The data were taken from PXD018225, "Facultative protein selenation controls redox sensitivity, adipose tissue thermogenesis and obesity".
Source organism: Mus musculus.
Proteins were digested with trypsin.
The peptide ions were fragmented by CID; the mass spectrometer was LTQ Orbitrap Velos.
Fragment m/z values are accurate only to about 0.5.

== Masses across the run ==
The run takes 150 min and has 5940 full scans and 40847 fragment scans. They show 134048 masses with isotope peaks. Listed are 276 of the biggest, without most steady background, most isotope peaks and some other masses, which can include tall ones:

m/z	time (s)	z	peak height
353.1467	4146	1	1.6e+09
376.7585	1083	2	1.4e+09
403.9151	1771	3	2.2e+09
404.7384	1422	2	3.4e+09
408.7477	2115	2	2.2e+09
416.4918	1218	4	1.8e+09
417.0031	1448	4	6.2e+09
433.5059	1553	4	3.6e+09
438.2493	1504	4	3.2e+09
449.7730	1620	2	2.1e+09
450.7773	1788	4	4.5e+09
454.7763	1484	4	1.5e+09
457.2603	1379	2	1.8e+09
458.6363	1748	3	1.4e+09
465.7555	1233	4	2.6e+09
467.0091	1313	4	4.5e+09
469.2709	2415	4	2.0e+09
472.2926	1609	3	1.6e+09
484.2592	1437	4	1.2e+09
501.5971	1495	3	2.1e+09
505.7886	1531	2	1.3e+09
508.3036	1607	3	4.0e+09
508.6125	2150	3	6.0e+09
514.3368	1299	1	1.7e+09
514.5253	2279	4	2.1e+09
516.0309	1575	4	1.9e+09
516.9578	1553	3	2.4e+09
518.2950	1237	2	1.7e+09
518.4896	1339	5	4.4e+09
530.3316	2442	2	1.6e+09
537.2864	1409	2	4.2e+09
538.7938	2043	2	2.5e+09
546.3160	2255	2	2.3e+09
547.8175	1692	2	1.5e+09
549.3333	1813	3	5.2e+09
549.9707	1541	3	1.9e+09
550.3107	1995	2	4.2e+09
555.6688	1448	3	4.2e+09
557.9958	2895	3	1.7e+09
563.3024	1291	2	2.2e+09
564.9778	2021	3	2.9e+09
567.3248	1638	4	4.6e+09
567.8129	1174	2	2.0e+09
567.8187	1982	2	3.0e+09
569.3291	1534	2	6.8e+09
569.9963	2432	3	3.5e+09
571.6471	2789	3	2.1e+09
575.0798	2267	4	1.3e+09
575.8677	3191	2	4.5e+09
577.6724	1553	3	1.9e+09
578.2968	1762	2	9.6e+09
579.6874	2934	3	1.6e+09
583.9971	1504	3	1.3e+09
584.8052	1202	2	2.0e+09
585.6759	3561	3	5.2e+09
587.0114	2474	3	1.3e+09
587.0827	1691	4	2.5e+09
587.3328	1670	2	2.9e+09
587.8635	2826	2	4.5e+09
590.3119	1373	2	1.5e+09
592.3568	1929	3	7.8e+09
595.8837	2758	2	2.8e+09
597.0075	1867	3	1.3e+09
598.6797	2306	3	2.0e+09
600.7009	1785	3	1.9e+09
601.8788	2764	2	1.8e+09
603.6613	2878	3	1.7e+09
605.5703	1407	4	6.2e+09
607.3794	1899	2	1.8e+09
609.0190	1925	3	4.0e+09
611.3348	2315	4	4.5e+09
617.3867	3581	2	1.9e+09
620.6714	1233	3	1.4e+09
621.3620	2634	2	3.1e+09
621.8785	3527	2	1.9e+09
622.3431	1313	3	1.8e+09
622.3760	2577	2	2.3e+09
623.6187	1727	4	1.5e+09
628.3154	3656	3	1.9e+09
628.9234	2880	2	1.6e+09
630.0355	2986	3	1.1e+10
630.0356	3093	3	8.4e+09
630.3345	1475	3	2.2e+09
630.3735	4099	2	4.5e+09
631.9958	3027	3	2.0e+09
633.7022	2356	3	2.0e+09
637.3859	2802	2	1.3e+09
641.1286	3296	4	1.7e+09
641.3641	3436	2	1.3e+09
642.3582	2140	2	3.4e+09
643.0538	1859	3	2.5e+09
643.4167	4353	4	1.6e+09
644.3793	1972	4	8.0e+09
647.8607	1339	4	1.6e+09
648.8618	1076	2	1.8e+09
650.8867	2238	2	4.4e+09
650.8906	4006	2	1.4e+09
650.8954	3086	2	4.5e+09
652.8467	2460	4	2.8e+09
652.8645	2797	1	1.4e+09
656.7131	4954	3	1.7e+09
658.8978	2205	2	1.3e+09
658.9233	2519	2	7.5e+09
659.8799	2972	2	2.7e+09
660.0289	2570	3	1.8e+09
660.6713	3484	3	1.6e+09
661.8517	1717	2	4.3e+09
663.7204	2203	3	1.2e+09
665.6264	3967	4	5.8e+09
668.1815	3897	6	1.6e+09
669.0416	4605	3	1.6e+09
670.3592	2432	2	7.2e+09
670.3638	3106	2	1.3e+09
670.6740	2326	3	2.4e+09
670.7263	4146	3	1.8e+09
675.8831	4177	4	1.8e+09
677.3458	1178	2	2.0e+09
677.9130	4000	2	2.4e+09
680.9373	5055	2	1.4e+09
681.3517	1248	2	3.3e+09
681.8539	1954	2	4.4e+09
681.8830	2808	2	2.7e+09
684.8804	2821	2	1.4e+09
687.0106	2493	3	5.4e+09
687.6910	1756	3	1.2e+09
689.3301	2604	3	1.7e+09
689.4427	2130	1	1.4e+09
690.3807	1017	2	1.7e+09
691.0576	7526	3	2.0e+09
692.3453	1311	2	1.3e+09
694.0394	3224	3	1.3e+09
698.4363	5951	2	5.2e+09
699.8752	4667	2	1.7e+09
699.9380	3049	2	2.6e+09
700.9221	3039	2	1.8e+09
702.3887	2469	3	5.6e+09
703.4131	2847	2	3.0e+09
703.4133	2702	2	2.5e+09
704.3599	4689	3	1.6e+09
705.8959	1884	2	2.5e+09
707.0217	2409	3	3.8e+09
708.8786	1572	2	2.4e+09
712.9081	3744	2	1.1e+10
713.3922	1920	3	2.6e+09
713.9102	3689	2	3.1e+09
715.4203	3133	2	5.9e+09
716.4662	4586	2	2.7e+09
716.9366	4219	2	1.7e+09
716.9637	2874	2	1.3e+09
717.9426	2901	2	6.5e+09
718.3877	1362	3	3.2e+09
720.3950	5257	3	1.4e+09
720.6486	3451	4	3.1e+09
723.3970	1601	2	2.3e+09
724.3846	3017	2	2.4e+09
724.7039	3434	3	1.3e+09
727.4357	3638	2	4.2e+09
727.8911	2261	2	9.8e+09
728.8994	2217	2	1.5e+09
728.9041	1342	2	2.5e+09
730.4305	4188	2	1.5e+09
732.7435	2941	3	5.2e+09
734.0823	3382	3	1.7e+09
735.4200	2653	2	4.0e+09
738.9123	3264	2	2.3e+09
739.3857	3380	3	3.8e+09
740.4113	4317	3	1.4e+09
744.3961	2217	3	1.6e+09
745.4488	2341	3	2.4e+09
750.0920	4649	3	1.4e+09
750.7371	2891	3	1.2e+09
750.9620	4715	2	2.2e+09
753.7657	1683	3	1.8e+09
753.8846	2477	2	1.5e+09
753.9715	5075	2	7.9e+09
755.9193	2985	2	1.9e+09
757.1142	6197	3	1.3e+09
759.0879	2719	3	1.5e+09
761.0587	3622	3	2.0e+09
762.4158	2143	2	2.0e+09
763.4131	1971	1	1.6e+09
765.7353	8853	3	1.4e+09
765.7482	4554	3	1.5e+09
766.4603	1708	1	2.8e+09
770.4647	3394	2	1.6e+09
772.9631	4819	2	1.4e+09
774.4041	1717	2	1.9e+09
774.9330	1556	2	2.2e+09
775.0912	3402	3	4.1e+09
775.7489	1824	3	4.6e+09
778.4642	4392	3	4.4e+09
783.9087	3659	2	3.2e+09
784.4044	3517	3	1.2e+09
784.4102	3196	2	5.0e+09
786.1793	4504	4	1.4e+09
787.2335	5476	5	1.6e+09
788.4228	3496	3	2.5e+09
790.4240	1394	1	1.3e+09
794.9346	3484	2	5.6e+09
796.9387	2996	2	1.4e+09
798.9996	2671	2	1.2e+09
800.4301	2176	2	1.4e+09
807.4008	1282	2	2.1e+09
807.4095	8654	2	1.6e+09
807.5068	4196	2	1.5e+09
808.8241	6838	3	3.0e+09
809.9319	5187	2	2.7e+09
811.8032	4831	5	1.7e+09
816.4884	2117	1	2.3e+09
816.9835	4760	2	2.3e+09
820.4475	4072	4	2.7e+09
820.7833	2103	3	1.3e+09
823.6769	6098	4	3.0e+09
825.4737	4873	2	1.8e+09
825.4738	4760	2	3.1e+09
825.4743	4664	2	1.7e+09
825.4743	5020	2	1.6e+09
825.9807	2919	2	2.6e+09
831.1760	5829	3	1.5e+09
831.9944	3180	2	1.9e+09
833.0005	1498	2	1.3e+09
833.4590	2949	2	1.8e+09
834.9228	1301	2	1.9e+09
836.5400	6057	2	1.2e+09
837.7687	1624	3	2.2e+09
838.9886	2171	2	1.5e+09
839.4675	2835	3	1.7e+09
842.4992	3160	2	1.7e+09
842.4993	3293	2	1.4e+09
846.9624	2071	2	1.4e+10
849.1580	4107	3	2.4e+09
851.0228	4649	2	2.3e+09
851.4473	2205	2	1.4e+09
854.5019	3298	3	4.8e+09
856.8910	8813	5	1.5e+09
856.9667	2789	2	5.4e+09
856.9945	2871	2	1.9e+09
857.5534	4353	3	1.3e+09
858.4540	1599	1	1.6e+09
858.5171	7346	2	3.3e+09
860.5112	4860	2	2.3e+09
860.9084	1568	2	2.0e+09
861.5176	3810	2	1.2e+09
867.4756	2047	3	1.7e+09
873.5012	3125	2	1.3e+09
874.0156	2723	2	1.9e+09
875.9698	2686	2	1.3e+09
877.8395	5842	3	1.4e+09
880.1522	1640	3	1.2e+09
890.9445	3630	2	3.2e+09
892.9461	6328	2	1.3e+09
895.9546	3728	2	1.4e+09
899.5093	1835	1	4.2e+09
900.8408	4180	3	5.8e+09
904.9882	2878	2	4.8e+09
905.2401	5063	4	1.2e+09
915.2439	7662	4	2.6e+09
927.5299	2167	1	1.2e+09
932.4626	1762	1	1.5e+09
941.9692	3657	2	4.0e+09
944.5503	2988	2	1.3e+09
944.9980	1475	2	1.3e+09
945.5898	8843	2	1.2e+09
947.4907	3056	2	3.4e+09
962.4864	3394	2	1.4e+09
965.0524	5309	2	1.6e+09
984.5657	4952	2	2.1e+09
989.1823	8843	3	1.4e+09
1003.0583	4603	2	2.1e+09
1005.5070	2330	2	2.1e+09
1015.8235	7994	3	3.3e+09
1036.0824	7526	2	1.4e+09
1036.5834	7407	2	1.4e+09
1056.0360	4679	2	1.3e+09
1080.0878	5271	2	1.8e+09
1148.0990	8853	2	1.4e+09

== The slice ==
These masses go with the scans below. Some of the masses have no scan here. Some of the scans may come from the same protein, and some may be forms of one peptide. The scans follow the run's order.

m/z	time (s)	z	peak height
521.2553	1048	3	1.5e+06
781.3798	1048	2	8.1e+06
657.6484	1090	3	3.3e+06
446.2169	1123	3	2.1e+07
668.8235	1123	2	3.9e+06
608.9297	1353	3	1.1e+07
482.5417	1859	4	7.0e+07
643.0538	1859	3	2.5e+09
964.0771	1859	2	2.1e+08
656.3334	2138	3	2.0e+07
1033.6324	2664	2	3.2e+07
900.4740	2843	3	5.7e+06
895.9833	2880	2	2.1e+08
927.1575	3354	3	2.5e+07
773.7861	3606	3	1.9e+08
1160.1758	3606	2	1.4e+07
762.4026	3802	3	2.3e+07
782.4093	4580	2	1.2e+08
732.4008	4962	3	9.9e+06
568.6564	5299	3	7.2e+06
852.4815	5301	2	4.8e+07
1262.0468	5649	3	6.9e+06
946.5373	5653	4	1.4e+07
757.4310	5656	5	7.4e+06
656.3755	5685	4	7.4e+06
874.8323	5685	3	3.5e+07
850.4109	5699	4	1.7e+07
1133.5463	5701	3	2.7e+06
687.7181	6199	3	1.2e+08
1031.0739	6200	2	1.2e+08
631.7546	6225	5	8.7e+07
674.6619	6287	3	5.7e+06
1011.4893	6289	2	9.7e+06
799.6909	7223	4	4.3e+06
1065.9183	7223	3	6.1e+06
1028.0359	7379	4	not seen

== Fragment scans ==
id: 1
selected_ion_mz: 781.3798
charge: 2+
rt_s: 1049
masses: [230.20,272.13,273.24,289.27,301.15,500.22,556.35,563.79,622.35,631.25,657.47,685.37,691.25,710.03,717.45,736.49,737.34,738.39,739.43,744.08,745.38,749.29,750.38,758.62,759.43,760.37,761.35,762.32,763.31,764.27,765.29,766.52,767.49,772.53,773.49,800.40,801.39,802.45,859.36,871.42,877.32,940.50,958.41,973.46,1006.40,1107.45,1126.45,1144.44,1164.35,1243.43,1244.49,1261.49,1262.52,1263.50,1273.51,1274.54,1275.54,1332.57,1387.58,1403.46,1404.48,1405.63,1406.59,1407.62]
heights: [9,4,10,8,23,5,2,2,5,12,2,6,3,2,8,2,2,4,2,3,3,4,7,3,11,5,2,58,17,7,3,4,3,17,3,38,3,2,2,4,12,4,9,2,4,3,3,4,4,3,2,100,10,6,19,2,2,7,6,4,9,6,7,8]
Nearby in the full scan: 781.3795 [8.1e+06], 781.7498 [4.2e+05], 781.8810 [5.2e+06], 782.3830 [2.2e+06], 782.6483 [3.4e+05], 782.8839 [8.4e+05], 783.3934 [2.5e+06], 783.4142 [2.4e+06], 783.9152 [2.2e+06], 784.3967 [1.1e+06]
Peptide candidates:
1. (tmt)-APGTEDASWENR - firm
Protein: Centrosomal protein of 68 kDa (Cep68, Q8C0D9)
Labelled peaks: [(272.13, "y2-NH3+"), (273.24, "a1+"), (301.15, "b1+"), (556.35, "b4+"), (631.25, "y11++"), (657.47, "a5+"), (685.37, "b5+"), (691.25, "y5+"), (745.38, "y6-NH3+"), (762.32, "y6+"), (763.31, "y6+ M+1"), (772.53, "precursor-H2O++"), (800.40, "b6+"), (801.39, "b6+ M+1"), (859.36, "y7-H2O+"), (871.42, "b7+"), (877.32, "y7+"), (940.50, "b8-H2O+"), (958.41, "b8+"), (1006.40, "y8+"), (1107.45, "y9+"), (1126.45, "b9-H2O+"), (1144.44, "b9+"), (1164.35, "y10+"), (1243.43, "y11-H2O+"), (1261.49, "y11+"), (1262.52, "y11+ M+1"), (1273.51, "b10+"), (1274.54, "b10+ M+1"), (1387.58, "b11+")]

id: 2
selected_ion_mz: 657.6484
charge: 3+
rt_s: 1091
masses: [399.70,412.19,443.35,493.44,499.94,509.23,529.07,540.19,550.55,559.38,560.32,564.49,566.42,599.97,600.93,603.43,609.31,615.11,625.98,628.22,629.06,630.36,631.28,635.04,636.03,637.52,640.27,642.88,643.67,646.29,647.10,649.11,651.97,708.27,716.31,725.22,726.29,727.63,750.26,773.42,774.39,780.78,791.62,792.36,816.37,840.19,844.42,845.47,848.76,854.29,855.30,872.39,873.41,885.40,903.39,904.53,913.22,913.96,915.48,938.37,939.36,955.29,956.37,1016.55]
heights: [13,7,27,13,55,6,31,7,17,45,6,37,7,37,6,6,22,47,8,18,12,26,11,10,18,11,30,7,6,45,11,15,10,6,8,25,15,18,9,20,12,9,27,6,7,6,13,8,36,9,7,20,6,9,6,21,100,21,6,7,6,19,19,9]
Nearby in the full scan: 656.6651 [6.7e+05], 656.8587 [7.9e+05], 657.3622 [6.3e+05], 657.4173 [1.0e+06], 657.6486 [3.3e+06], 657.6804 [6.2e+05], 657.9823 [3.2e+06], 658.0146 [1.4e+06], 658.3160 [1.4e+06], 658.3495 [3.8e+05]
Peptide candidates:
1. (tmt)-GQGSVSASITEGQQNEQ and a sodium ion in place of a proton (+21.982 Da), position not fixed by the fragments - tentative
Protein: Protein SEC13 homolog (Sec13, Q9D1M0), if the peptide is right
Labelled peaks: [(412.19, "y3+"), (443.35, "b8-H2O++"), (499.94, "b9-H2O++"), (540.19, "y4+"), (559.38, "b10++ or b4+"), (615.11, "b11-H2O++"), (640.27, "b5-H2O+"), (716.31, "b13++"), (725.22, "y6+"), (726.29, "y6+ M+1"), (816.37, "b7+"), (854.29, "y7+"), (903.39, "b8+"), (913.22, "b16++"), (955.29, "y8+"), (1016.55, "b9+")]

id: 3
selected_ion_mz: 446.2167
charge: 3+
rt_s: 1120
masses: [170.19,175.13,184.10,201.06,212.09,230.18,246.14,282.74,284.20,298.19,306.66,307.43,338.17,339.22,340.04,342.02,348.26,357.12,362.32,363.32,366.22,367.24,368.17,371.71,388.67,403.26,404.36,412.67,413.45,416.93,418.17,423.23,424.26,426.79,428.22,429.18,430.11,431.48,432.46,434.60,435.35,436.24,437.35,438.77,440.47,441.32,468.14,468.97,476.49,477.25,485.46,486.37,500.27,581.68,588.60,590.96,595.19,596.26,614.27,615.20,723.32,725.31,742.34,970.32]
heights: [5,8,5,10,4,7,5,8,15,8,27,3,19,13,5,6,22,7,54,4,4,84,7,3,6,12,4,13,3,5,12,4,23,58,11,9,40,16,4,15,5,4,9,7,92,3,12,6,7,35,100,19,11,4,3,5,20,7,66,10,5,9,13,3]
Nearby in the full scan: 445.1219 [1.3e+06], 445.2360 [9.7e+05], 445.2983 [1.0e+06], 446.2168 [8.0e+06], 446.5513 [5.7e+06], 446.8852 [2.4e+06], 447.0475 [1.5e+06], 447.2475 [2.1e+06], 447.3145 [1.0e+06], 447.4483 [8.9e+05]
Peptide candidates:
1. (tmt)-HC(nem)QEFYR - firm
Protein: Caspase recruitment domain-containing protein 19 (Card19, Q9D1I2)
Labelled peaks: [(175.13, "y1+"), (184.10, "b1++"), (298.19, "b2++"), (338.17, "y2+"), (362.32, "b3++"), (367.24, "b1+"), (368.17, "b1+ M+1"), (371.71, "y5++"), (418.17, "b4-NH3++ or b4-H2O++"), (426.79, "b4++"), (440.47, "precursor-H2O+++"), (468.14, "y3-NH3+"), (485.46, "y6++ or y3+"), (500.27, "b5++"), (581.68, "b6++"), (595.19, "b2+"), (614.27, "y4+"), (615.20, "y4+ M+1"), (723.32, "b3+"), (725.31, "y5-NH3+"), (742.34, "y5+"), (970.32, "y6+")]

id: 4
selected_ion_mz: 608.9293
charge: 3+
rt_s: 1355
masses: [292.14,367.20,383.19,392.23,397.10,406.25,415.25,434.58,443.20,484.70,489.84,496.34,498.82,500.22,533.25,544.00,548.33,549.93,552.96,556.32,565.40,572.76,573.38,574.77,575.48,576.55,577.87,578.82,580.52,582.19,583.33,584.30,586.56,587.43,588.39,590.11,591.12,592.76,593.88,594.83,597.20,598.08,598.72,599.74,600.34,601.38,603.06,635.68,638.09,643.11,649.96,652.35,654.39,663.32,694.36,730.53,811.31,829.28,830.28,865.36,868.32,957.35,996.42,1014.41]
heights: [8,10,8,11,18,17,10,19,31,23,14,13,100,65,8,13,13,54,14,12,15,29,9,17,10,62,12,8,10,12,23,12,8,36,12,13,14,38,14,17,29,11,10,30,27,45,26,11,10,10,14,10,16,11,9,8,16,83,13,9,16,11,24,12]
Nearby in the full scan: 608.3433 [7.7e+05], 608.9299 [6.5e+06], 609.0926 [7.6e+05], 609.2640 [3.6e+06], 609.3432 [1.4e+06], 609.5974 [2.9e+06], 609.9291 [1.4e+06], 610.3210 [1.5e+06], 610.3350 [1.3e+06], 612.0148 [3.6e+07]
Peptide candidates:
1. (tmt)-HESC(nem)GQC(nem)TPC(nem)R - firm
Protein: NADH dehydrogenase [ubiquinone] flavoprotein 1, mitochondrial (Ndufv1, Q91YT0)
Labelled peaks: [(367.20, "b1+"), (406.25, "b4++ or y5-H2O++"), (415.25, "y5++"), (434.58, "b5++"), (496.34, "b2+"), (498.82, "b6++"), (500.22, "y3+"), (583.33, "b3+"), (584.30, "b3+ M+1"), (601.38, "y4+"), (663.32, "b8++"), (811.31, "b4+"), (829.28, "y5+"), (830.28, "y5+ M+1"), (868.32, "b5+"), (957.35, "y6+"), (996.42, "b6+"), (1014.41, "y7+")]

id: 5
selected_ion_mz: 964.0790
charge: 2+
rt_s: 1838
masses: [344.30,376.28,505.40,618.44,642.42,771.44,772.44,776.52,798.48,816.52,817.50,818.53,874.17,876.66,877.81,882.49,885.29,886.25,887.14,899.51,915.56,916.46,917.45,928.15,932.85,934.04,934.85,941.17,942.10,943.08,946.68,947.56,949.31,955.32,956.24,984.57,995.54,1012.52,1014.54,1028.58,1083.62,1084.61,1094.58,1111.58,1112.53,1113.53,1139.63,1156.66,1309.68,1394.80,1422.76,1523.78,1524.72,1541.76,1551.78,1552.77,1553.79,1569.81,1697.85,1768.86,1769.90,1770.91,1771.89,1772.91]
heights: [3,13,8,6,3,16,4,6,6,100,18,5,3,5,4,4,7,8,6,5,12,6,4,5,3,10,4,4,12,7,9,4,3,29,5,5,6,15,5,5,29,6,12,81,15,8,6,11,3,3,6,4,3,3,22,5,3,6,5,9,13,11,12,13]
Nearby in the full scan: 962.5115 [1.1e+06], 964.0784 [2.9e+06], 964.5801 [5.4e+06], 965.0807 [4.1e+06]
Peptide candidates:
1. (tmt)-RQQEQLVPTLEK(tmt) - firm
Protein: Fatty acid synthase (Fasn, P19096)
Labelled peaks: [(376.28, "y1+"), (505.40, "y2+"), (618.44, "y3+"), (642.42, "b3+"), (771.44, "b4+"), (772.44, "b4+ M+1"), (798.48, "y5-H2O+"), (816.52, "y5+"), (817.50, "y5+ M+1"), (882.49, "b5-NH3+"), (899.51, "b5+"), (915.56, "y6+"), (916.46, "y6+ M+1"), (955.32, "precursor-H2O++"), (984.57, "a6+"), (995.54, "b6-NH3+"), (1012.52, "b6+"), (1028.58, "y7+"), (1083.62, "a7+"), (1094.58, "b7-NH3+"), (1111.58, "b7+"), (1112.53, "b7+ M+1"), (1139.63, "y8-NH3+"), (1156.66, "y8+"), (1309.68, "b9+"), (1394.80, "a10+"), (1422.76, "b10+"), (1541.76, "y11+"), (1551.78, "b11+"), (1552.77, "b11+ M+1")]

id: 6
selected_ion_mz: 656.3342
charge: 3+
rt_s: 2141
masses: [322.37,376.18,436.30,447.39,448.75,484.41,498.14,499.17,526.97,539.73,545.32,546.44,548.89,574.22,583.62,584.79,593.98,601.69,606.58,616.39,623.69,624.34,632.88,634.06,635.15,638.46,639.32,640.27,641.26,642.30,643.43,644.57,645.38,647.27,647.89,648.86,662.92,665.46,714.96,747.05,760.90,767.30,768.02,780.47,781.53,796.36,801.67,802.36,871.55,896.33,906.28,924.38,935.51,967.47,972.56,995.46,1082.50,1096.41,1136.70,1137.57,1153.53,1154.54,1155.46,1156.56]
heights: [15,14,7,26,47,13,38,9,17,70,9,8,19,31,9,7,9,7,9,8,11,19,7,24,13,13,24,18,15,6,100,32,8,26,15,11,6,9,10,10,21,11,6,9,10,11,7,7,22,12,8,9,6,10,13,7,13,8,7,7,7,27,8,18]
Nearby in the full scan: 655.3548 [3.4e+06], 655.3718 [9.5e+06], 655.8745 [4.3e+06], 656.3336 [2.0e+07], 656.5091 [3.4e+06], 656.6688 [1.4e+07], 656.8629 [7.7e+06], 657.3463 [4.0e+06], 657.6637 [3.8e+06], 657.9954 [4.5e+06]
Peptide candidates:
1. (tmt)-EC(nem)GHDVTC(nem)PVAK(tmt) - firm
Protein: Gamma-tubulin complex component 2 (Tubgcp2, Q921G8)
Labelled peaks: [(322.37, "y4++"), (376.18, "y1+"), (447.39, "y2+"), (448.75, "b5++"), (498.14, "b6++"), (539.73, "b7-H2O++"), (546.44, "y3+"), (548.89, "b7++"), (593.98, "y8++"), (616.39, "a3+"), (643.43, "y4+"), (644.57, "y4+ M+1"), (760.90, "b10++"), (781.53, "b4+"), (796.36, "b11++"), (871.55, "y5+"), (896.33, "b5+"), (972.56, "y6+"), (995.46, "b6+"), (1096.41, "b7+")]

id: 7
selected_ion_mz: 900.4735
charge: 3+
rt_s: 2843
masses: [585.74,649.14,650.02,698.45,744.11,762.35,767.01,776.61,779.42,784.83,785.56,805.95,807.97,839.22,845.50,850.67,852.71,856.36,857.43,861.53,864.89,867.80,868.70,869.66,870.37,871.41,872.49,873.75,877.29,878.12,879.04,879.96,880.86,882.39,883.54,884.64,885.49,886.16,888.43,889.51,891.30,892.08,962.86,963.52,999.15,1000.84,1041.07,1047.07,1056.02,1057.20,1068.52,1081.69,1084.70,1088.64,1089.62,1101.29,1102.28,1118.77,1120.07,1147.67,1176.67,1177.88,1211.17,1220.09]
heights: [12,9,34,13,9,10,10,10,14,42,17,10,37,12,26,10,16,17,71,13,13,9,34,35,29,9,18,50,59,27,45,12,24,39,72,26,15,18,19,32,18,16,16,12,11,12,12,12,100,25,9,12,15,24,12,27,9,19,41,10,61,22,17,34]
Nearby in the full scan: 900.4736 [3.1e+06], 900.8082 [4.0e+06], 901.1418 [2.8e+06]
Peptide candidates:
1. (tmt)-K(tmt)YEYQQPQSQADSVQLSLE - firm
Protein: Small integral membrane protein 19 (Smim19, Q80ZU4)
Labelled peaks: [(650.02, "b6++"), (698.45, "b7++"), (805.95, "b9++"), (872.49, "y8-H2O+"), (1056.02, "b14++"), (1120.07, "b15++"), (1176.67, "y11+ or b16++"), (1220.09, "b17++")]

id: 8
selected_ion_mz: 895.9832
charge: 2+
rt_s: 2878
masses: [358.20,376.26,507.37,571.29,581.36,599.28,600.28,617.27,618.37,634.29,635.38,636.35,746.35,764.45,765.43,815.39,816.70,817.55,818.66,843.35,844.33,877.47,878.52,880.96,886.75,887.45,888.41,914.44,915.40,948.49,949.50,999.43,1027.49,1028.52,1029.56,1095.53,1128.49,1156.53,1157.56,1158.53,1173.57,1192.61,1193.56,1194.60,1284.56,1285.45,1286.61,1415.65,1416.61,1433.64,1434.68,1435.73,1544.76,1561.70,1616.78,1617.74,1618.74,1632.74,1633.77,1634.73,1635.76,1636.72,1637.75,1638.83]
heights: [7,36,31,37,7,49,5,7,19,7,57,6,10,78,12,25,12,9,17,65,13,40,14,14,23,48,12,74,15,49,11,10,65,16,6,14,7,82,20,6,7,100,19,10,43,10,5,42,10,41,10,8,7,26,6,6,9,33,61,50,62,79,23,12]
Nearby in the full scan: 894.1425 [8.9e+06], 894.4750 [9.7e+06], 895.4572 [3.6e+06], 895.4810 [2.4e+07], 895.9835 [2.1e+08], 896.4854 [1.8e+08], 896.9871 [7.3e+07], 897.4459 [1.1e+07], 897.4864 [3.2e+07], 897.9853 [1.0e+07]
Peptide candidates:
1. (tmt)-M(ox)RYFSNIEEK(tmt) - fair
Protein: Iron-sulfur cluster co-chaperone protein HscB (Hscb, Q8K3A0), if the peptide is right
Labelled peaks: [(358.20, "y1-H2O+"), (376.26, "y1+"), (617.27, "y3-NH3+"), (634.29, "y3+"), (815.39, "a4+"), (843.35, "b4+"), (844.33, "b4+ M+1"), (886.75, "precursor-H2O++"), (948.49, "y6+"), (949.50, "y6+ M+1"), (1095.53, "y7+"), (1415.65, "b9+"), (1416.61, "b9+ M+1")]

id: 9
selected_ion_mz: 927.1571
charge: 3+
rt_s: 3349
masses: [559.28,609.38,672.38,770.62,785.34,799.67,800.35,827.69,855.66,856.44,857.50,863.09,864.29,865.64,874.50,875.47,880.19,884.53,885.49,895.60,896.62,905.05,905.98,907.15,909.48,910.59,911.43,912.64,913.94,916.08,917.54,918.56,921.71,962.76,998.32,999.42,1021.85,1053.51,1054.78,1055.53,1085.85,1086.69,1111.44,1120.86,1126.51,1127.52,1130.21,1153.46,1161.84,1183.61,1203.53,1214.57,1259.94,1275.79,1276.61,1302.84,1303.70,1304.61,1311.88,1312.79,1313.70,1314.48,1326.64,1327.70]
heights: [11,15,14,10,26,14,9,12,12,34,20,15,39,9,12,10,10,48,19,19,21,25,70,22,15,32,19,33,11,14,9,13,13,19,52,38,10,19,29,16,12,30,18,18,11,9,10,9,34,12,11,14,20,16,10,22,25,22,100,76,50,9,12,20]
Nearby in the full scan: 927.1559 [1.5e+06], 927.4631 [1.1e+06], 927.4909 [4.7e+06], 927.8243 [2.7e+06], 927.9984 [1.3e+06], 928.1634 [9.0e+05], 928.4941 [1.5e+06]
Peptide candidates:
1. (tmt)-C(nem)TLLAAQANK(tmt)ENSNESFISR - firm
Protein: Rabankyrin-5 (Ankfy1, Q810B6)
Labelled peaks: [(559.28, "b2+"), (609.38, "y5+"), (672.38, "b3+"), (770.62, "y11++"), (785.34, "b4+"), (799.67, "b10++"), (827.69, "y12++"), (856.44, "b5+"), (857.50, "b5+ M+1"), (863.09, "y13++"), (864.29, "b11++"), (909.48, "b6-H2O+"), (962.76, "y15++"), (998.32, "y16++"), (1021.85, "b14++"), (1053.51, "y9+"), (1054.78, "y17++"), (1055.53, "b7+"), (1111.44, "y18++"), (1126.51, "b8+"), (1127.52, "b8+ M+1"), (1161.84, "y19++"), (1259.94, "b18++")]

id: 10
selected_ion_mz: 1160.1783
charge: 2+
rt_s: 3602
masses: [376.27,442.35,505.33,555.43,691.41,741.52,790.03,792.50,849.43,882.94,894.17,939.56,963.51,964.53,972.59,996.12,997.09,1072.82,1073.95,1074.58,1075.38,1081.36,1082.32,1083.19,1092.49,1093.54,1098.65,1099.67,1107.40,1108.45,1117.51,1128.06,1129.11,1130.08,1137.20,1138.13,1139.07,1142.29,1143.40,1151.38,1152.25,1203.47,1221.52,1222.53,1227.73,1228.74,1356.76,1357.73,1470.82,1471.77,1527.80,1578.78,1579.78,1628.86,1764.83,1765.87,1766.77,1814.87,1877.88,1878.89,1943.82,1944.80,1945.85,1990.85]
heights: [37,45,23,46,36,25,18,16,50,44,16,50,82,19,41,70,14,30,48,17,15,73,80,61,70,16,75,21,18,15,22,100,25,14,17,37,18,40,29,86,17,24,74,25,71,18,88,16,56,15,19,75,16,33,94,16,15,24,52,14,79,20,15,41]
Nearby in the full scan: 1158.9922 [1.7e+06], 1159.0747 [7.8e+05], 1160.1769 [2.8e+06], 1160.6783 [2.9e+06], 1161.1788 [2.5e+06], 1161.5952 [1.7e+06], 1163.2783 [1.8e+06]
Peptide candidates:
1. (tmt)-VIIWK(tmt)EENGTWEK(tmt) - firm
Protein: Protein SEC13 homolog (Sec13, Q9D1M0)
Labelled peaks: [(376.27, "y1+"), (442.35, "b2+"), (505.33, "y2+"), (555.43, "b3+"), (691.41, "y3+"), (741.52, "b4+"), (790.03, "y9++"), (792.50, "y4+"), (849.43, "y5+"), (882.94, "y10++"), (939.56, "y11++"), (963.51, "y6+"), (964.53, "y6+ M+1"), (972.59, "b12++"), (996.12, "y12++"), (1092.49, "y7+"), (1093.54, "y7+ M+1"), (1098.65, "b5+"), (1099.67, "b5+ M+1"), (1151.38, "precursor-H2O++"), (1203.47, "y8-H2O+"), (1221.52, "y8+"), (1222.53, "y8+ M+1"), (1227.73, "b6+"), (1228.74, "b6+ M+1"), (1356.76, "b7+"), (1357.73, "b7+ M+1"), (1470.82, "b8+"), (1471.77, "b8+ M+1"), (1527.80, "b9+"), (1578.78, "y9+"), (1579.78, "y9+ M+1"), (1628.86, "b10+"), (1764.83, "y10+"), (1765.87, "y10+ M+1"), (1814.87, "b11+"), (1877.88, "y11+"), (1878.89, "y11+ M+1"), (1990.85, "y12+")]

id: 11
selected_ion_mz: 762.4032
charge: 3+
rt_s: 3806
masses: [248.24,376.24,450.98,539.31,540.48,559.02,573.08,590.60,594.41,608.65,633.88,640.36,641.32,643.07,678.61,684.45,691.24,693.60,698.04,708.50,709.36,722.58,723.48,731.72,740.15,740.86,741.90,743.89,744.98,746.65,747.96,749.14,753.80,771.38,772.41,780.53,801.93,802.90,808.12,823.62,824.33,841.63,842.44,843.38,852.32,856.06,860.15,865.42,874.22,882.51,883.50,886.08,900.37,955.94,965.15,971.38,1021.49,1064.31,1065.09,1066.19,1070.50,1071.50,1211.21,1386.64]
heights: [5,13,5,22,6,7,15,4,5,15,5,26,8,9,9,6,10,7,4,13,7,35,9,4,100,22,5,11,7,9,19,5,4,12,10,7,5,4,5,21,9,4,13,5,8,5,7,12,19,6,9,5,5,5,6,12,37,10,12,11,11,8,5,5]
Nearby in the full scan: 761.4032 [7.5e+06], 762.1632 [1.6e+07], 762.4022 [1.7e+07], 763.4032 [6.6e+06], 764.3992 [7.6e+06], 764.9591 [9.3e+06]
Peptide candidates:
1. (tmt)-DRQGLTPFAC(nem)AMTYK(tmt) - firm
Protein: Rabankyrin-5 (Ankfy1, Q810B6)
Labelled peaks: [(376.24, "y1+"), (450.98, "b6++"), (539.31, "y2+"), (540.48, "y2+ M+1"), (573.08, "b8++"), (608.65, "b9++"), (640.36, "y3+"), (641.32, "y3+ M+1"), (684.45, "y9-H2O++"), (693.60, "y9++"), (722.58, "b10++"), (743.89, "y10++"), (771.38, "y4+"), (823.62, "b12++"), (824.33, "y5-H2O+"), (842.44, "y5+"), (843.38, "y5+ M+1"), (865.42, "b13-NH3++ or b13-H2O++"), (874.22, "b13++"), (882.51, "b6-H2O+"), (883.50, "b6-NH3+"), (900.37, "b6+"), (955.94, "b14++"), (971.38, "y14++"), (1070.50, "y6+"), (1071.50, "y6+ M+1")]

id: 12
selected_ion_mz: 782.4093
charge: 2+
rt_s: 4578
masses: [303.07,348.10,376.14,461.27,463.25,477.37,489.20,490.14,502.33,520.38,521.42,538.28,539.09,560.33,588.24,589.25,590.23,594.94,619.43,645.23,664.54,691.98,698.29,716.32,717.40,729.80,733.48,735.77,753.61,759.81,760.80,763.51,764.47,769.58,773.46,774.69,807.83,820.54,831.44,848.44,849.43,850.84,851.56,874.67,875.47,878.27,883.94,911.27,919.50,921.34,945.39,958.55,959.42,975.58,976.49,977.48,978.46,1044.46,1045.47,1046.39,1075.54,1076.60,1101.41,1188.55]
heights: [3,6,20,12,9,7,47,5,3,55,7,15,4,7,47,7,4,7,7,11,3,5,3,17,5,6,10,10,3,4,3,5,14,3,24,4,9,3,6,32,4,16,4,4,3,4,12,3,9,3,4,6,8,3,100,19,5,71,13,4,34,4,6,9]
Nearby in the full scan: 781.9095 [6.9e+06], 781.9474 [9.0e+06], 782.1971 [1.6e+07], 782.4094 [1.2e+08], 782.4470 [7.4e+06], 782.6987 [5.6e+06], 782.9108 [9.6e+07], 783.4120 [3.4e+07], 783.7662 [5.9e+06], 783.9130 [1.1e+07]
Peptide candidates:
1. C(nem)FIVGADNVGSK(tmt) - firm
Protein: Large ribosomal subunit protein uL10 (Rplp0, P14869)
Labelled peaks: [(348.10, "a2+"), (376.14, "b2+"), (461.27, "a3+"), (463.25, "y2+"), (489.20, "b3+"), (490.14, "b3+ M+1"), (502.33, "y3-H2O+"), (520.38, "y3+"), (521.42, "y3+ M+1"), (538.28, "y9++"), (560.33, "a4+"), (588.24, "b4+"), (589.25, "b4+ M+1"), (619.43, "y4+"), (645.23, "b5+"), (698.29, "b6-H2O+"), (716.32, "b6+"), (717.40, "b6+ M+1"), (733.48, "y5+"), (773.46, "precursor-H2O++"), (848.44, "y6+"), (849.43, "y6+ M+1"), (919.50, "y7+"), (945.39, "b8+"), (958.55, "y8-H2O+"), (959.42, "y8-NH3+"), (976.49, "y8+"), (977.48, "y8+ M+1"), (1044.46, "b9+"), (1045.47, "b9+ M+1"), (1075.54, "y9+"), (1076.60, "y9+ M+1"), (1101.41, "b10+"), (1188.55, "b11+")]

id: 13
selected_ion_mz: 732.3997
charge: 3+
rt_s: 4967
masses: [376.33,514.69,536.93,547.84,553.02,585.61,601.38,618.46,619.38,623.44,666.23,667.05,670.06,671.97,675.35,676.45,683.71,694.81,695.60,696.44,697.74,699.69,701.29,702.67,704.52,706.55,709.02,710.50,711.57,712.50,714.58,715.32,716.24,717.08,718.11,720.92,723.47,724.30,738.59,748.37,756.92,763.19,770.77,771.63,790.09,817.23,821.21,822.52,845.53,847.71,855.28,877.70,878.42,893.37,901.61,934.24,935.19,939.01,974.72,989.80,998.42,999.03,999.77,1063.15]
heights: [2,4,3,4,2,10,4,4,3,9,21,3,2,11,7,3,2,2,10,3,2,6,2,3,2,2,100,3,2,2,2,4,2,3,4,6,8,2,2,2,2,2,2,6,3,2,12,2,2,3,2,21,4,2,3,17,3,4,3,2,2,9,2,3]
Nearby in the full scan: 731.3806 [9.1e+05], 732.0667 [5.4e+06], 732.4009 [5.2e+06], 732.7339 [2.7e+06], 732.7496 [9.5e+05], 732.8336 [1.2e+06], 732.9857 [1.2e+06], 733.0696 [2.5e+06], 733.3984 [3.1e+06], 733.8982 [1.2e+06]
Peptide candidates: unknown

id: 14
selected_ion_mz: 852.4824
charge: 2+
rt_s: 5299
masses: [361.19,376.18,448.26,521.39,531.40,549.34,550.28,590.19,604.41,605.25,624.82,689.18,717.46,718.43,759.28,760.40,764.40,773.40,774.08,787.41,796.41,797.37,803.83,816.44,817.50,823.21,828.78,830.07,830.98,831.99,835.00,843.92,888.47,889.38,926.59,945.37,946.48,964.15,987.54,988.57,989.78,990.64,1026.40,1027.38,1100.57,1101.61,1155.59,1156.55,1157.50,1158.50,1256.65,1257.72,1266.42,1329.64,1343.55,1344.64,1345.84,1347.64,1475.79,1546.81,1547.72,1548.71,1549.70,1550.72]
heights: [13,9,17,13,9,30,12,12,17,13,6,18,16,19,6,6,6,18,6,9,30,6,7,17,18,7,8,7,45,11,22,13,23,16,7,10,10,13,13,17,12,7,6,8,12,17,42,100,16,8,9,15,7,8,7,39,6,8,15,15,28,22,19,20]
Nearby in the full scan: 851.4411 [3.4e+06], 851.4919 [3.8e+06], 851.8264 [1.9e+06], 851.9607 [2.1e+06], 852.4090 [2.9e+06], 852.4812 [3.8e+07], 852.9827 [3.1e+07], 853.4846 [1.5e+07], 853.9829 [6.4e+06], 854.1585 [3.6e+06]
Peptide candidates:
1. (tmt)-MSTPIEVLC(nem)K(tmt) - firm
Protein: Casein kinase I isoform delta (Csnk1d, Q9DC28) (or a close relative)
Labelled peaks: [(361.19, "b1+"), (376.18, "y1+"), (448.26, "b2+"), (521.39, "a3+"), (531.40, "b3-H2O+"), (549.34, "b3+"), (550.28, "b3+ M+1"), (604.41, "y2+"), (717.46, "y3+"), (816.44, "y4+"), (888.47, "b6+"), (889.38, "b6+ M+1"), (987.54, "b7+"), (1100.57, "b8+"), (1155.59, "y7+"), (1256.65, "y8+")]

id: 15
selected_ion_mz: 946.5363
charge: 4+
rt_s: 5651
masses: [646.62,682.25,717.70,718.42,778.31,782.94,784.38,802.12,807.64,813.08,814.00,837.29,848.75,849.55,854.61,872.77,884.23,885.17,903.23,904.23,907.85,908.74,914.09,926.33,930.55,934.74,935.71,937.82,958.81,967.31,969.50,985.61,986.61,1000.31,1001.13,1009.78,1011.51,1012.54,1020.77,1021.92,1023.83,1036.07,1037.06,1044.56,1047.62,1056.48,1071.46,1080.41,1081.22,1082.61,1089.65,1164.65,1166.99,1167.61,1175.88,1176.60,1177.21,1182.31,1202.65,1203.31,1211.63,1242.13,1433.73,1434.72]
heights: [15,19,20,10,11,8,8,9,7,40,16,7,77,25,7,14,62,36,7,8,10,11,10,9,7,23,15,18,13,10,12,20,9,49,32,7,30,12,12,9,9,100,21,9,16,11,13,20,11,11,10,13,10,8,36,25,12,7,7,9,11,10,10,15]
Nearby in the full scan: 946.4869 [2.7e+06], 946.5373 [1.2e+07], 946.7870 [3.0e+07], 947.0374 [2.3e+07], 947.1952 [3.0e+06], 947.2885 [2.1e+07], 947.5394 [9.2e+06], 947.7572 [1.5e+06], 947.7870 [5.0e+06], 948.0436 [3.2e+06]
Peptide candidates:
1. (tmt)-AFLADPSAFAAAAPAAAATTAAPAAAAAPAK(tmt)AEAK(tmt) - good
Protein: Large ribosomal subunit protein uL10 (Rplp0, P14869)
Labelled peaks: [(784.38, "y22+++"), (813.08, "y13++"), (848.75, "y14++"), (872.77, "b17++"), (884.23, "y15++"), (934.74, "y16++"), (958.81, "b19++"), (1000.31, "b20-H2O++"), (1020.77, "y18++"), (1044.56, "b21++"), (1056.48, "y19++"), (1080.41, "b22++"), (1175.88, "y22++"), (1211.63, "y23++"), (1433.73, "b13+")]

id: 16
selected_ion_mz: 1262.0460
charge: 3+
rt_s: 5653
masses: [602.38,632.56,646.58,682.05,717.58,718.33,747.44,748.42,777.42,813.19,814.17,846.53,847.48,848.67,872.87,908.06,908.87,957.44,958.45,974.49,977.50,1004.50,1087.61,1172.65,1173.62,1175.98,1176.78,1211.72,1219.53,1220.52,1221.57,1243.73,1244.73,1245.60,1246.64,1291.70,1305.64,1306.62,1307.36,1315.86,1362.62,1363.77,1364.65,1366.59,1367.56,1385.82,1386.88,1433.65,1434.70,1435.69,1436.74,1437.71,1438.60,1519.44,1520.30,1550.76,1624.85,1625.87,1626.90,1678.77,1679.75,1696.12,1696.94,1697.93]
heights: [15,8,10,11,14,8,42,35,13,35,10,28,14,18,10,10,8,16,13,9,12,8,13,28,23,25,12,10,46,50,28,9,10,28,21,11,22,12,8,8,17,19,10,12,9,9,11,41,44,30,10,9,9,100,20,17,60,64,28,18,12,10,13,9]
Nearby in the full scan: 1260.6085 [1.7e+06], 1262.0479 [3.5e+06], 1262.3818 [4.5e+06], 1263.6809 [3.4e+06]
Peptide candidates:
1. (tmt)-AFLADPSAFAAAAPAAAATTAAPAAAAAPAK(tmt)AEAK(tmt) with an M+1 precursor - good
Protein: Large ribosomal subunit protein uL10 (Rplp0, P14869)
Labelled peaks: [(747.44, "b5+"), (813.19, "y13++"), (848.67, "y14++"), (872.87, "b17++ or y26-H2O+++"), (908.06, "b18++"), (1004.50, "y5+"), (1172.65, "y7+"), (1173.62, "y7+ M+1"), (1220.52, "b10+"), (1221.57, "b10+ M+1"), (1243.73, "y8+"), (1291.70, "b11+"), (1362.62, "b12+"), (1385.82, "y10+"), (1433.65, "b13+"), (1434.70, "b13+ M+1"), (1624.85, "y13+"), (1625.87, "y13+ M+1")]

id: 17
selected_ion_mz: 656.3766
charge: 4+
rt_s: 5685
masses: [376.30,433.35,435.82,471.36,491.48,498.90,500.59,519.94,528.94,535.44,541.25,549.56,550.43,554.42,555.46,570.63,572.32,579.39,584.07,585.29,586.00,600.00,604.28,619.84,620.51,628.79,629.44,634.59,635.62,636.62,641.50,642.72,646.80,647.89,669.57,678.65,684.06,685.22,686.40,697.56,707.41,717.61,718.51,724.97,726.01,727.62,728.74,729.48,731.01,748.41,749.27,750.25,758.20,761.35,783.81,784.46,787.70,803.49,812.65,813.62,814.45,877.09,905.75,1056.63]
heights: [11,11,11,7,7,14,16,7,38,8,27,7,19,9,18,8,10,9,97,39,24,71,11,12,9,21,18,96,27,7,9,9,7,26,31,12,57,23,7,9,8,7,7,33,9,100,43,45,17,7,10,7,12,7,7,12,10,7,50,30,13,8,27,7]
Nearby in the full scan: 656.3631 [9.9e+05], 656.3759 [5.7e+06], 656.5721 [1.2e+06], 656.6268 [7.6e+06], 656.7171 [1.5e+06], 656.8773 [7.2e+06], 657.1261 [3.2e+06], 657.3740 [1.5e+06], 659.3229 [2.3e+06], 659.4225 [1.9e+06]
Peptide candidates:
1. (tmt)-AVATLQGEGLSVTGIVC(nem)HVGK(tmt) - firm
Protein: Dehydrogenase/reductase SDR family member 4 (Dhrs4, Q99LB2)
Labelled peaks: [(376.30, "y1+"), (433.35, "y2+"), (471.36, "b3+"), (498.90, "y6++"), (554.42, "b4-H2O+"), (555.46, "y7++ or b4-NH3+"), (572.32, "b4+"), (584.07, "y8++"), (604.28, "y15+++"), (634.59, "y9++"), (669.57, "y4+"), (678.65, "b12++"), (684.06, "y10++"), (727.62, "y11++"), (803.49, "y13-H2O++"), (812.65, "y13++"), (877.09, "y14++"), (905.75, "y15++"), (1056.63, "b9+")]

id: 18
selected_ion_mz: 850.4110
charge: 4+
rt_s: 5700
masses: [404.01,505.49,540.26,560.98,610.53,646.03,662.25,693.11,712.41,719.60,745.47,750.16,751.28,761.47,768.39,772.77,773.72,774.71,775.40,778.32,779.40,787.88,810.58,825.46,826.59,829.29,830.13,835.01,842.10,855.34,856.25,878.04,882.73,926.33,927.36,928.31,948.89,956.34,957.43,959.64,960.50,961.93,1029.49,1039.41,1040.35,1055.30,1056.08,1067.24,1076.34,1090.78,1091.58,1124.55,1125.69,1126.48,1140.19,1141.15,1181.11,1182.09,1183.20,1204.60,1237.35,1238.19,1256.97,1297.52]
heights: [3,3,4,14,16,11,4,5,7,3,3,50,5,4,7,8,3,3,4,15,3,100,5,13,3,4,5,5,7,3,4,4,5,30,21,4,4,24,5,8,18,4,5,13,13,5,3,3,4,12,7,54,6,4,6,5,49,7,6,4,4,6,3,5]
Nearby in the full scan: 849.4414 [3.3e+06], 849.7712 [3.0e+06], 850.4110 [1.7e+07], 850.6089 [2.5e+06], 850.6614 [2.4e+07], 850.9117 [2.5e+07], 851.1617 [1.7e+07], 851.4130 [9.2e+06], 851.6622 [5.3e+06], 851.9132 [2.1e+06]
Peptide candidates:
1. (tmt)-GHEGPVWQVAWAHPMYGNILASC(nem)SYDR - firm
Protein: Protein SEC13 homolog (Sec13, Q9D1M0)
Labelled peaks: [(540.26, "y4+"), (560.98, "b8++"), (610.53, "b9++ or b4+"), (646.03, "b10++"), (750.16, "b18+++"), (768.39, "y5+"), (778.32, "a6+"), (787.88, "b19+++"), (825.46, "b20+++"), (855.34, "y6+"), (926.33, "y7+"), (927.36, "y7+ M+1"), (961.93, "y16++"), (1039.41, "y8+"), (1067.24, "b17++"), (1090.78, "y18++"), (1140.19, "y19++"), (1237.35, "b20++")]

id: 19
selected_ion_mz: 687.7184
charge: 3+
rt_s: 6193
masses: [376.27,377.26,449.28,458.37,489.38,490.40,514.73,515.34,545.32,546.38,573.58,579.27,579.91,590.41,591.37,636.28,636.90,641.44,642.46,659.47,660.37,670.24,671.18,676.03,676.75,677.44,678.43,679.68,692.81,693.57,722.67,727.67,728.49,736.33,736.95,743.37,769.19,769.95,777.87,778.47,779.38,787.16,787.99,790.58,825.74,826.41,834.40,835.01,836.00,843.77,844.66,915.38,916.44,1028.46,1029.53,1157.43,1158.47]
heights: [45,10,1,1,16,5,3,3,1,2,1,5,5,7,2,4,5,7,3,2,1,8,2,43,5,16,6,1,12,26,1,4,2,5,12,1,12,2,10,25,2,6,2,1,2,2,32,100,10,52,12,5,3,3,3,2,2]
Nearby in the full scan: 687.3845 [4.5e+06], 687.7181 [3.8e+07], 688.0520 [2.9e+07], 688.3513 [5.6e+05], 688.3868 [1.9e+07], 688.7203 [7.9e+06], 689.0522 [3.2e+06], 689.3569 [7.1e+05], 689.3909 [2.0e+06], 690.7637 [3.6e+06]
Peptide candidates:
1. (tmt)-AC(nem)VDTALENLSTLK(tmt) - firm
Protein: Fatty acid synthase (Fasn, P19096)
Labelled peaks: [(376.27, "y1+"), (377.26, "y1+ M+1"), (489.38, "y2+"), (490.40, "y2+ M+1"), (514.73, "b7++"), (579.27, "b8++"), (590.41, "y3+"), (591.37, "y3+ M+1"), (636.28, "b9++"), (677.44, "y4+"), (678.43, "y4+ M+1"), (692.81, "b10++"), (736.33, "b11++"), (743.37, "b4+"), (777.87, "b12-H2O++"), (834.40, "b13-H2O++"), (843.77, "b13++"), (915.38, "b6+"), (916.44, "b6+ M+1"), (1028.46, "b7+"), (1157.43, "b8+"), (1158.47, "b8+ M+1")]

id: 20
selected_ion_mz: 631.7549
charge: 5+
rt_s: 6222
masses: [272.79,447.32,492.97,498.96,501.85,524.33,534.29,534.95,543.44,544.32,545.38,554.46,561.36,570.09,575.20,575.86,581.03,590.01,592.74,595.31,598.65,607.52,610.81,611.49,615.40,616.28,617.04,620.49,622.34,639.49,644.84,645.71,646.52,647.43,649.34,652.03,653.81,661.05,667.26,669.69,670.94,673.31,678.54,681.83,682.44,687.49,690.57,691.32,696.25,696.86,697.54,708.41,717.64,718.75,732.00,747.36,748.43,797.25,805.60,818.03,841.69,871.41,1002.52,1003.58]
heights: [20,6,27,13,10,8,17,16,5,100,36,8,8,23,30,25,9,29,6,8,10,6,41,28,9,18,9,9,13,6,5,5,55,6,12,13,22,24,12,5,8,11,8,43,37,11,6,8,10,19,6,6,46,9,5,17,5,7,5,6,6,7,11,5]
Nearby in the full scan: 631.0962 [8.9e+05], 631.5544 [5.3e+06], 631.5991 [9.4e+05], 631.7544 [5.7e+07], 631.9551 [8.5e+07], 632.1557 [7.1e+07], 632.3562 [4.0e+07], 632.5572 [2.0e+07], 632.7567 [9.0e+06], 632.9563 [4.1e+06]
Against scan 15, the neutral mass is about 628.38 Da lighter. Moved by the same mass, divided by the ion's charge: that scan's y13++ to 498.96 (y9++ here), y14++ to 534.29 (y10++ here), y15++ to 570.09 (y11++ here), y16++ to 620.49 (y12++ here).
Peptide candidates:
1. (tmt)-AFLADPSAFAAAAPAAAATTAAPAAAAAPAK(tmt) - good
Protein: Large ribosomal subunit protein uL10 (Rplp0, P14869)
Labelled peaks: [(272.79, "y3++"), (447.32, "y2+"), (498.96, "y9++"), (534.29, "y10++"), (543.44, "b3-H2O+"), (544.32, "y3+"), (545.38, "y3+ M+1"), (561.36, "b3+"), (570.09, "y11++"), (610.81, "b10++"), (615.40, "y4+"), (620.49, "y12++"), (646.52, "b11++"), (670.94, "y13++"), (681.83, "b12++"), (717.64, "b13++"), (747.36, "b5+"), (748.43, "b5+ M+1"), (1002.52, "b8+")]

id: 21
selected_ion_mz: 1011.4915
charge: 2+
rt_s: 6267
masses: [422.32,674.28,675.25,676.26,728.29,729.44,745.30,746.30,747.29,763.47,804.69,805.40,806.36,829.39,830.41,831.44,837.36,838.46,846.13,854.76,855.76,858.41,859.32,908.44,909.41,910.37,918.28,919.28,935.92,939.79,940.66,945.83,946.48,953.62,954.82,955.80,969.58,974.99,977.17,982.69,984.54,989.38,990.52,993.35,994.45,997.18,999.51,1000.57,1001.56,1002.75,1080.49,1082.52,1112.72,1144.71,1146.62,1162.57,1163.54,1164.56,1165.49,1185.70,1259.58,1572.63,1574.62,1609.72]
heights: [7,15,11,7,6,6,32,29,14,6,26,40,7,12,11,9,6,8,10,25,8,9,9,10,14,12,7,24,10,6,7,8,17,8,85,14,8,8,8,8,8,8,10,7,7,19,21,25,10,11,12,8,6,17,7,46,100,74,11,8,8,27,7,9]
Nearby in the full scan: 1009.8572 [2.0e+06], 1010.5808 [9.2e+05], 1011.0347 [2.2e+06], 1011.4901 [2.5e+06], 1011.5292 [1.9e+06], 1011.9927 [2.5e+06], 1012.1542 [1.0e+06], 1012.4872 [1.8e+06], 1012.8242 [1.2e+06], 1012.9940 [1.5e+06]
Peptide candidates:
1. (tmt)-GYPSEFATYLNFC(nem)R - good
Protein: Casein kinase I isoform delta (Csnk1d, Q9DC28)
Labelled peaks: [(422.32, "a2+"), (745.30, "b5-H2O+"), (763.47, "b5+"), (940.66, "y6+"), (953.62, "a7+"), (1002.75, "precursor-H2O++"), (1082.52, "b8+"), (1112.72, "y8+"), (1259.58, "y9+"), (1572.63, "y12+")]

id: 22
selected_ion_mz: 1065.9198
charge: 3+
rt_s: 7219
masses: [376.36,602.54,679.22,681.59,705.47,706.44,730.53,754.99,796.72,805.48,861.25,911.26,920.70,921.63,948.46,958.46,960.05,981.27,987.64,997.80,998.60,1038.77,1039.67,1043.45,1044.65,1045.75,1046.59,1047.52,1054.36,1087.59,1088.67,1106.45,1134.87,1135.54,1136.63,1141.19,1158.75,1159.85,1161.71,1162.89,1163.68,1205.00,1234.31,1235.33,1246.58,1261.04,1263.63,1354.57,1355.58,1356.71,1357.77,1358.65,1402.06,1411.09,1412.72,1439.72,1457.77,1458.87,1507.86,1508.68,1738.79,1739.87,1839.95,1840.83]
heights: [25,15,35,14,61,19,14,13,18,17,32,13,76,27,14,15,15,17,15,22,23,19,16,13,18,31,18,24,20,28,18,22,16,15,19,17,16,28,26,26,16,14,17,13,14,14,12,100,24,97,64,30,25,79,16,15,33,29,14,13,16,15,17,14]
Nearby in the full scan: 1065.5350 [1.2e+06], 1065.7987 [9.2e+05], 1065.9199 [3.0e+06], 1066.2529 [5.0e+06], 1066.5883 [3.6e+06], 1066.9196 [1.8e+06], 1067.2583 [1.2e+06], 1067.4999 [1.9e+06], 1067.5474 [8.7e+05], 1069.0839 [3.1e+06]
Peptide candidates:
1. (tmt)-APPPLPPVYSMETETPTAEDIQLLK(tmt) - firm
Protein: Serine/threonine-protein phosphatase 2A 56 kDa regulatory subunit (Ppp2r5d, Q7TNL5)
Labelled peaks: [(376.36, "y1+"), (602.54, "y3+"), (679.22, "y10++"), (705.47, "b5+"), (706.44, "b5+ M+1"), (730.53, "y4+"), (754.99, "b12++"), (805.48, "b13++"), (861.25, "b14-H2O++"), (920.70, "b15++"), (958.46, "y6+"), (960.05, "b16-H2O++"), (998.60, "b8+"), (1087.59, "y7+"), (1088.67, "y7+ M+1"), (1158.75, "y8+"), (1161.71, "b9+"), (1246.58, "y20++"), (1354.57, "b23++"), (1356.71, "y10+"), (1357.77, "y10+ M+1"), (1411.09, "b24++"), (1457.77, "y11+"), (1458.87, "y11+ M+1"), (1738.79, "b14+"), (1739.87, "b14+ M+1"), (1839.95, "b15+"), (1840.83, "b15+ M+1")]

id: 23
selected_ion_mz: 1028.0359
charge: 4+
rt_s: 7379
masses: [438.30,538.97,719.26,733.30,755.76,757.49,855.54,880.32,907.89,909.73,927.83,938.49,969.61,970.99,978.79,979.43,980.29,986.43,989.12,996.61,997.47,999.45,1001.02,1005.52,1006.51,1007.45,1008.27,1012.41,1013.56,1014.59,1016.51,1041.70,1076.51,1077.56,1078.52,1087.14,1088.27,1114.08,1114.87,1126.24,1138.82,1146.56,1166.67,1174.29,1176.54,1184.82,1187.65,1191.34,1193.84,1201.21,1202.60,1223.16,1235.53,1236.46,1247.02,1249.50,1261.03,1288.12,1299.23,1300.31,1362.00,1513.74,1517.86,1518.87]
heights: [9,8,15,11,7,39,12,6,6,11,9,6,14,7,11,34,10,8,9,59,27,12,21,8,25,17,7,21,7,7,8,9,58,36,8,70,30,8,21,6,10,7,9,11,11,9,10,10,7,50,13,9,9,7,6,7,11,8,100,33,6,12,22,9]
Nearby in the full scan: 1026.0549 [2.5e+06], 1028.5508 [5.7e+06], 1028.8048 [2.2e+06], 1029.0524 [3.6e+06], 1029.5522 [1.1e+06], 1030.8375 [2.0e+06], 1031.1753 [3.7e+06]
Peptide candidates: not identified

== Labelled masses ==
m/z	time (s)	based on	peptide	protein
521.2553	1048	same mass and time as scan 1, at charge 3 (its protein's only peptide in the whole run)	(tmt)-APGTEDASWENR	Cep68 (rests on one peptide)
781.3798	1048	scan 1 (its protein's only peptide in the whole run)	(tmt)-APGTEDASWENR	Cep68 (rests on one peptide)
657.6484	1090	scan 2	(tmt)-GQGSVSASITEGQQNEQ with a sodium ion in place of a proton (+21.982 Da) (unlocalised) (only a guess)	Sec13, if the peptide is right
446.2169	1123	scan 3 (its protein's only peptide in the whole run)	(tmt)-HC(nem)QEFYR	Card19 (rests on one peptide)
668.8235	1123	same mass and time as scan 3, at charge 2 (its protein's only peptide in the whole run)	(tmt)-HC(nem)QEFYR	Card19 (rests on one peptide)
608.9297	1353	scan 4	(tmt)-HESC(nem)GQC(nem)TPC(nem)R	Ndufv1
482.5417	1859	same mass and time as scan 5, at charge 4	(tmt)-RQQEQLVPTLEK(tmt)	Fasn
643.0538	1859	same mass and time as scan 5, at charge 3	(tmt)-RQQEQLVPTLEK(tmt)	Fasn
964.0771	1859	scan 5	(tmt)-RQQEQLVPTLEK(tmt)	Fasn
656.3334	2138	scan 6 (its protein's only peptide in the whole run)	(tmt)-EC(nem)GHDVTC(nem)PVAK(tmt)	Tubgcp2 (rests on one peptide)
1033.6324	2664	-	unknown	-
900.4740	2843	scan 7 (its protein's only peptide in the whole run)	(tmt)-K(tmt)YEYQQPQSQADSVQLSLE	Smim19 (rests on one peptide)
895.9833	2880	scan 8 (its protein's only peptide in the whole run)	(tmt)-M(ox)RYFSNIEEK(tmt) (uncertain)	Hscb, if the peptide is right (rests on one peptide)
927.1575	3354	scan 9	(tmt)-C(nem)TLLAAQANK(tmt)ENSNESFISR	Ankfy1
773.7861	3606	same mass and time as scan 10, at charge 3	(tmt)-VIIWK(tmt)EENGTWEK(tmt)	Sec13
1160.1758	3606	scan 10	(tmt)-VIIWK(tmt)EENGTWEK(tmt)	Sec13
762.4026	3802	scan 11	(tmt)-DRQGLTPFAC(nem)AMTYK(tmt)	Ankfy1
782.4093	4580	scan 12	C(nem)FIVGADNVGSK(tmt)	Rplp0
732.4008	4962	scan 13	unknown	-
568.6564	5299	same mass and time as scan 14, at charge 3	(tmt)-MSTPIEVLC(nem)K(tmt)	Csnk1d (or a close relative)
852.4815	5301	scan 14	(tmt)-MSTPIEVLC(nem)K(tmt)	Csnk1d (or a close relative)
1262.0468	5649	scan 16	(tmt)-AFLADPSAFAAAAPAAAATTAAPAAAAAPAK(tmt)AEAK(tmt) with an M+1 precursor	Rplp0
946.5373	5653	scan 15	(tmt)-AFLADPSAFAAAAPAAAATTAAPAAAAAPAK(tmt)AEAK(tmt)	Rplp0
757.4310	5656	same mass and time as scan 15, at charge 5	(tmt)-AFLADPSAFAAAAPAAAATTAAPAAAAAPAK(tmt)AEAK(tmt)	Rplp0
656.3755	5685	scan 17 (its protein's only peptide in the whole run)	(tmt)-AVATLQGEGLSVTGIVC(nem)HVGK(tmt)	Dhrs4 (rests on one peptide)
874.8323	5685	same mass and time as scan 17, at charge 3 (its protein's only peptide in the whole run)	(tmt)-AVATLQGEGLSVTGIVC(nem)HVGK(tmt)	Dhrs4 (rests on one peptide)
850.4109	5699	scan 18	(tmt)-GHEGPVWQVAWAHPMYGNILASC(nem)SYDR	Sec13
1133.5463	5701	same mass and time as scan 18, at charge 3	(tmt)-GHEGPVWQVAWAHPMYGNILASC(nem)SYDR	Sec13
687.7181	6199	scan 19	(tmt)-AC(nem)VDTALENLSTLK(tmt)	Fasn
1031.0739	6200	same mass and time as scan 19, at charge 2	(tmt)-AC(nem)VDTALENLSTLK(tmt)	Fasn
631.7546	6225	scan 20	(tmt)-AFLADPSAFAAAAPAAAATTAAPAAAAAPAK(tmt)	Rplp0
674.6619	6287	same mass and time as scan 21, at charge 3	(tmt)-GYPSEFATYLNFC(nem)R	Csnk1d
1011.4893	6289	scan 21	(tmt)-GYPSEFATYLNFC(nem)R	Csnk1d
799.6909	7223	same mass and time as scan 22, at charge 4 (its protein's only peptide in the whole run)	(tmt)-APPPLPPVYSMETETPTAEDIQLLK(tmt)	Ppp2r5d (rests on one peptide)
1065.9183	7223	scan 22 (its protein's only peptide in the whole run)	(tmt)-APPPLPPVYSMETETPTAEDIQLLK(tmt)	Ppp2r5d (rests on one peptide)
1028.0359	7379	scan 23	unknown	-

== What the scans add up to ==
- Scans 5 and 19: 2 peptides of Fatty acid synthase (Fasn, P19096). These scans cover residues 1106-1117 and 1221-1234 of its 2504 residues.
- Scans 9 and 11: 2 peptides of Rabankyrin-5 (Ankfy1, Q810B6). These scans cover residues 34-53 and 834-848 of its 1169 residues.
- Scans 10 and 18: 2 peptides of Protein SEC13 homolog (Sec13, Q9D1M0). These scans cover residues 55-81 and 83-95 of its 322 residues. Scan 2 may belong here too.
- Scans 12, 15, 16 and 20: 3 peptides of Large ribosomal subunit protein uL10 (Rplp0, P14869). These scans cover residues 27-38 and 267-301 of its 317 residues.
- Scans 14 and 21: 2 peptides of Casein kinase I isoform delta (Csnk1d, Q9DC28). These scans cover residues 233-256 of its 415 residues. 1 of the peptides could also come from a close relative.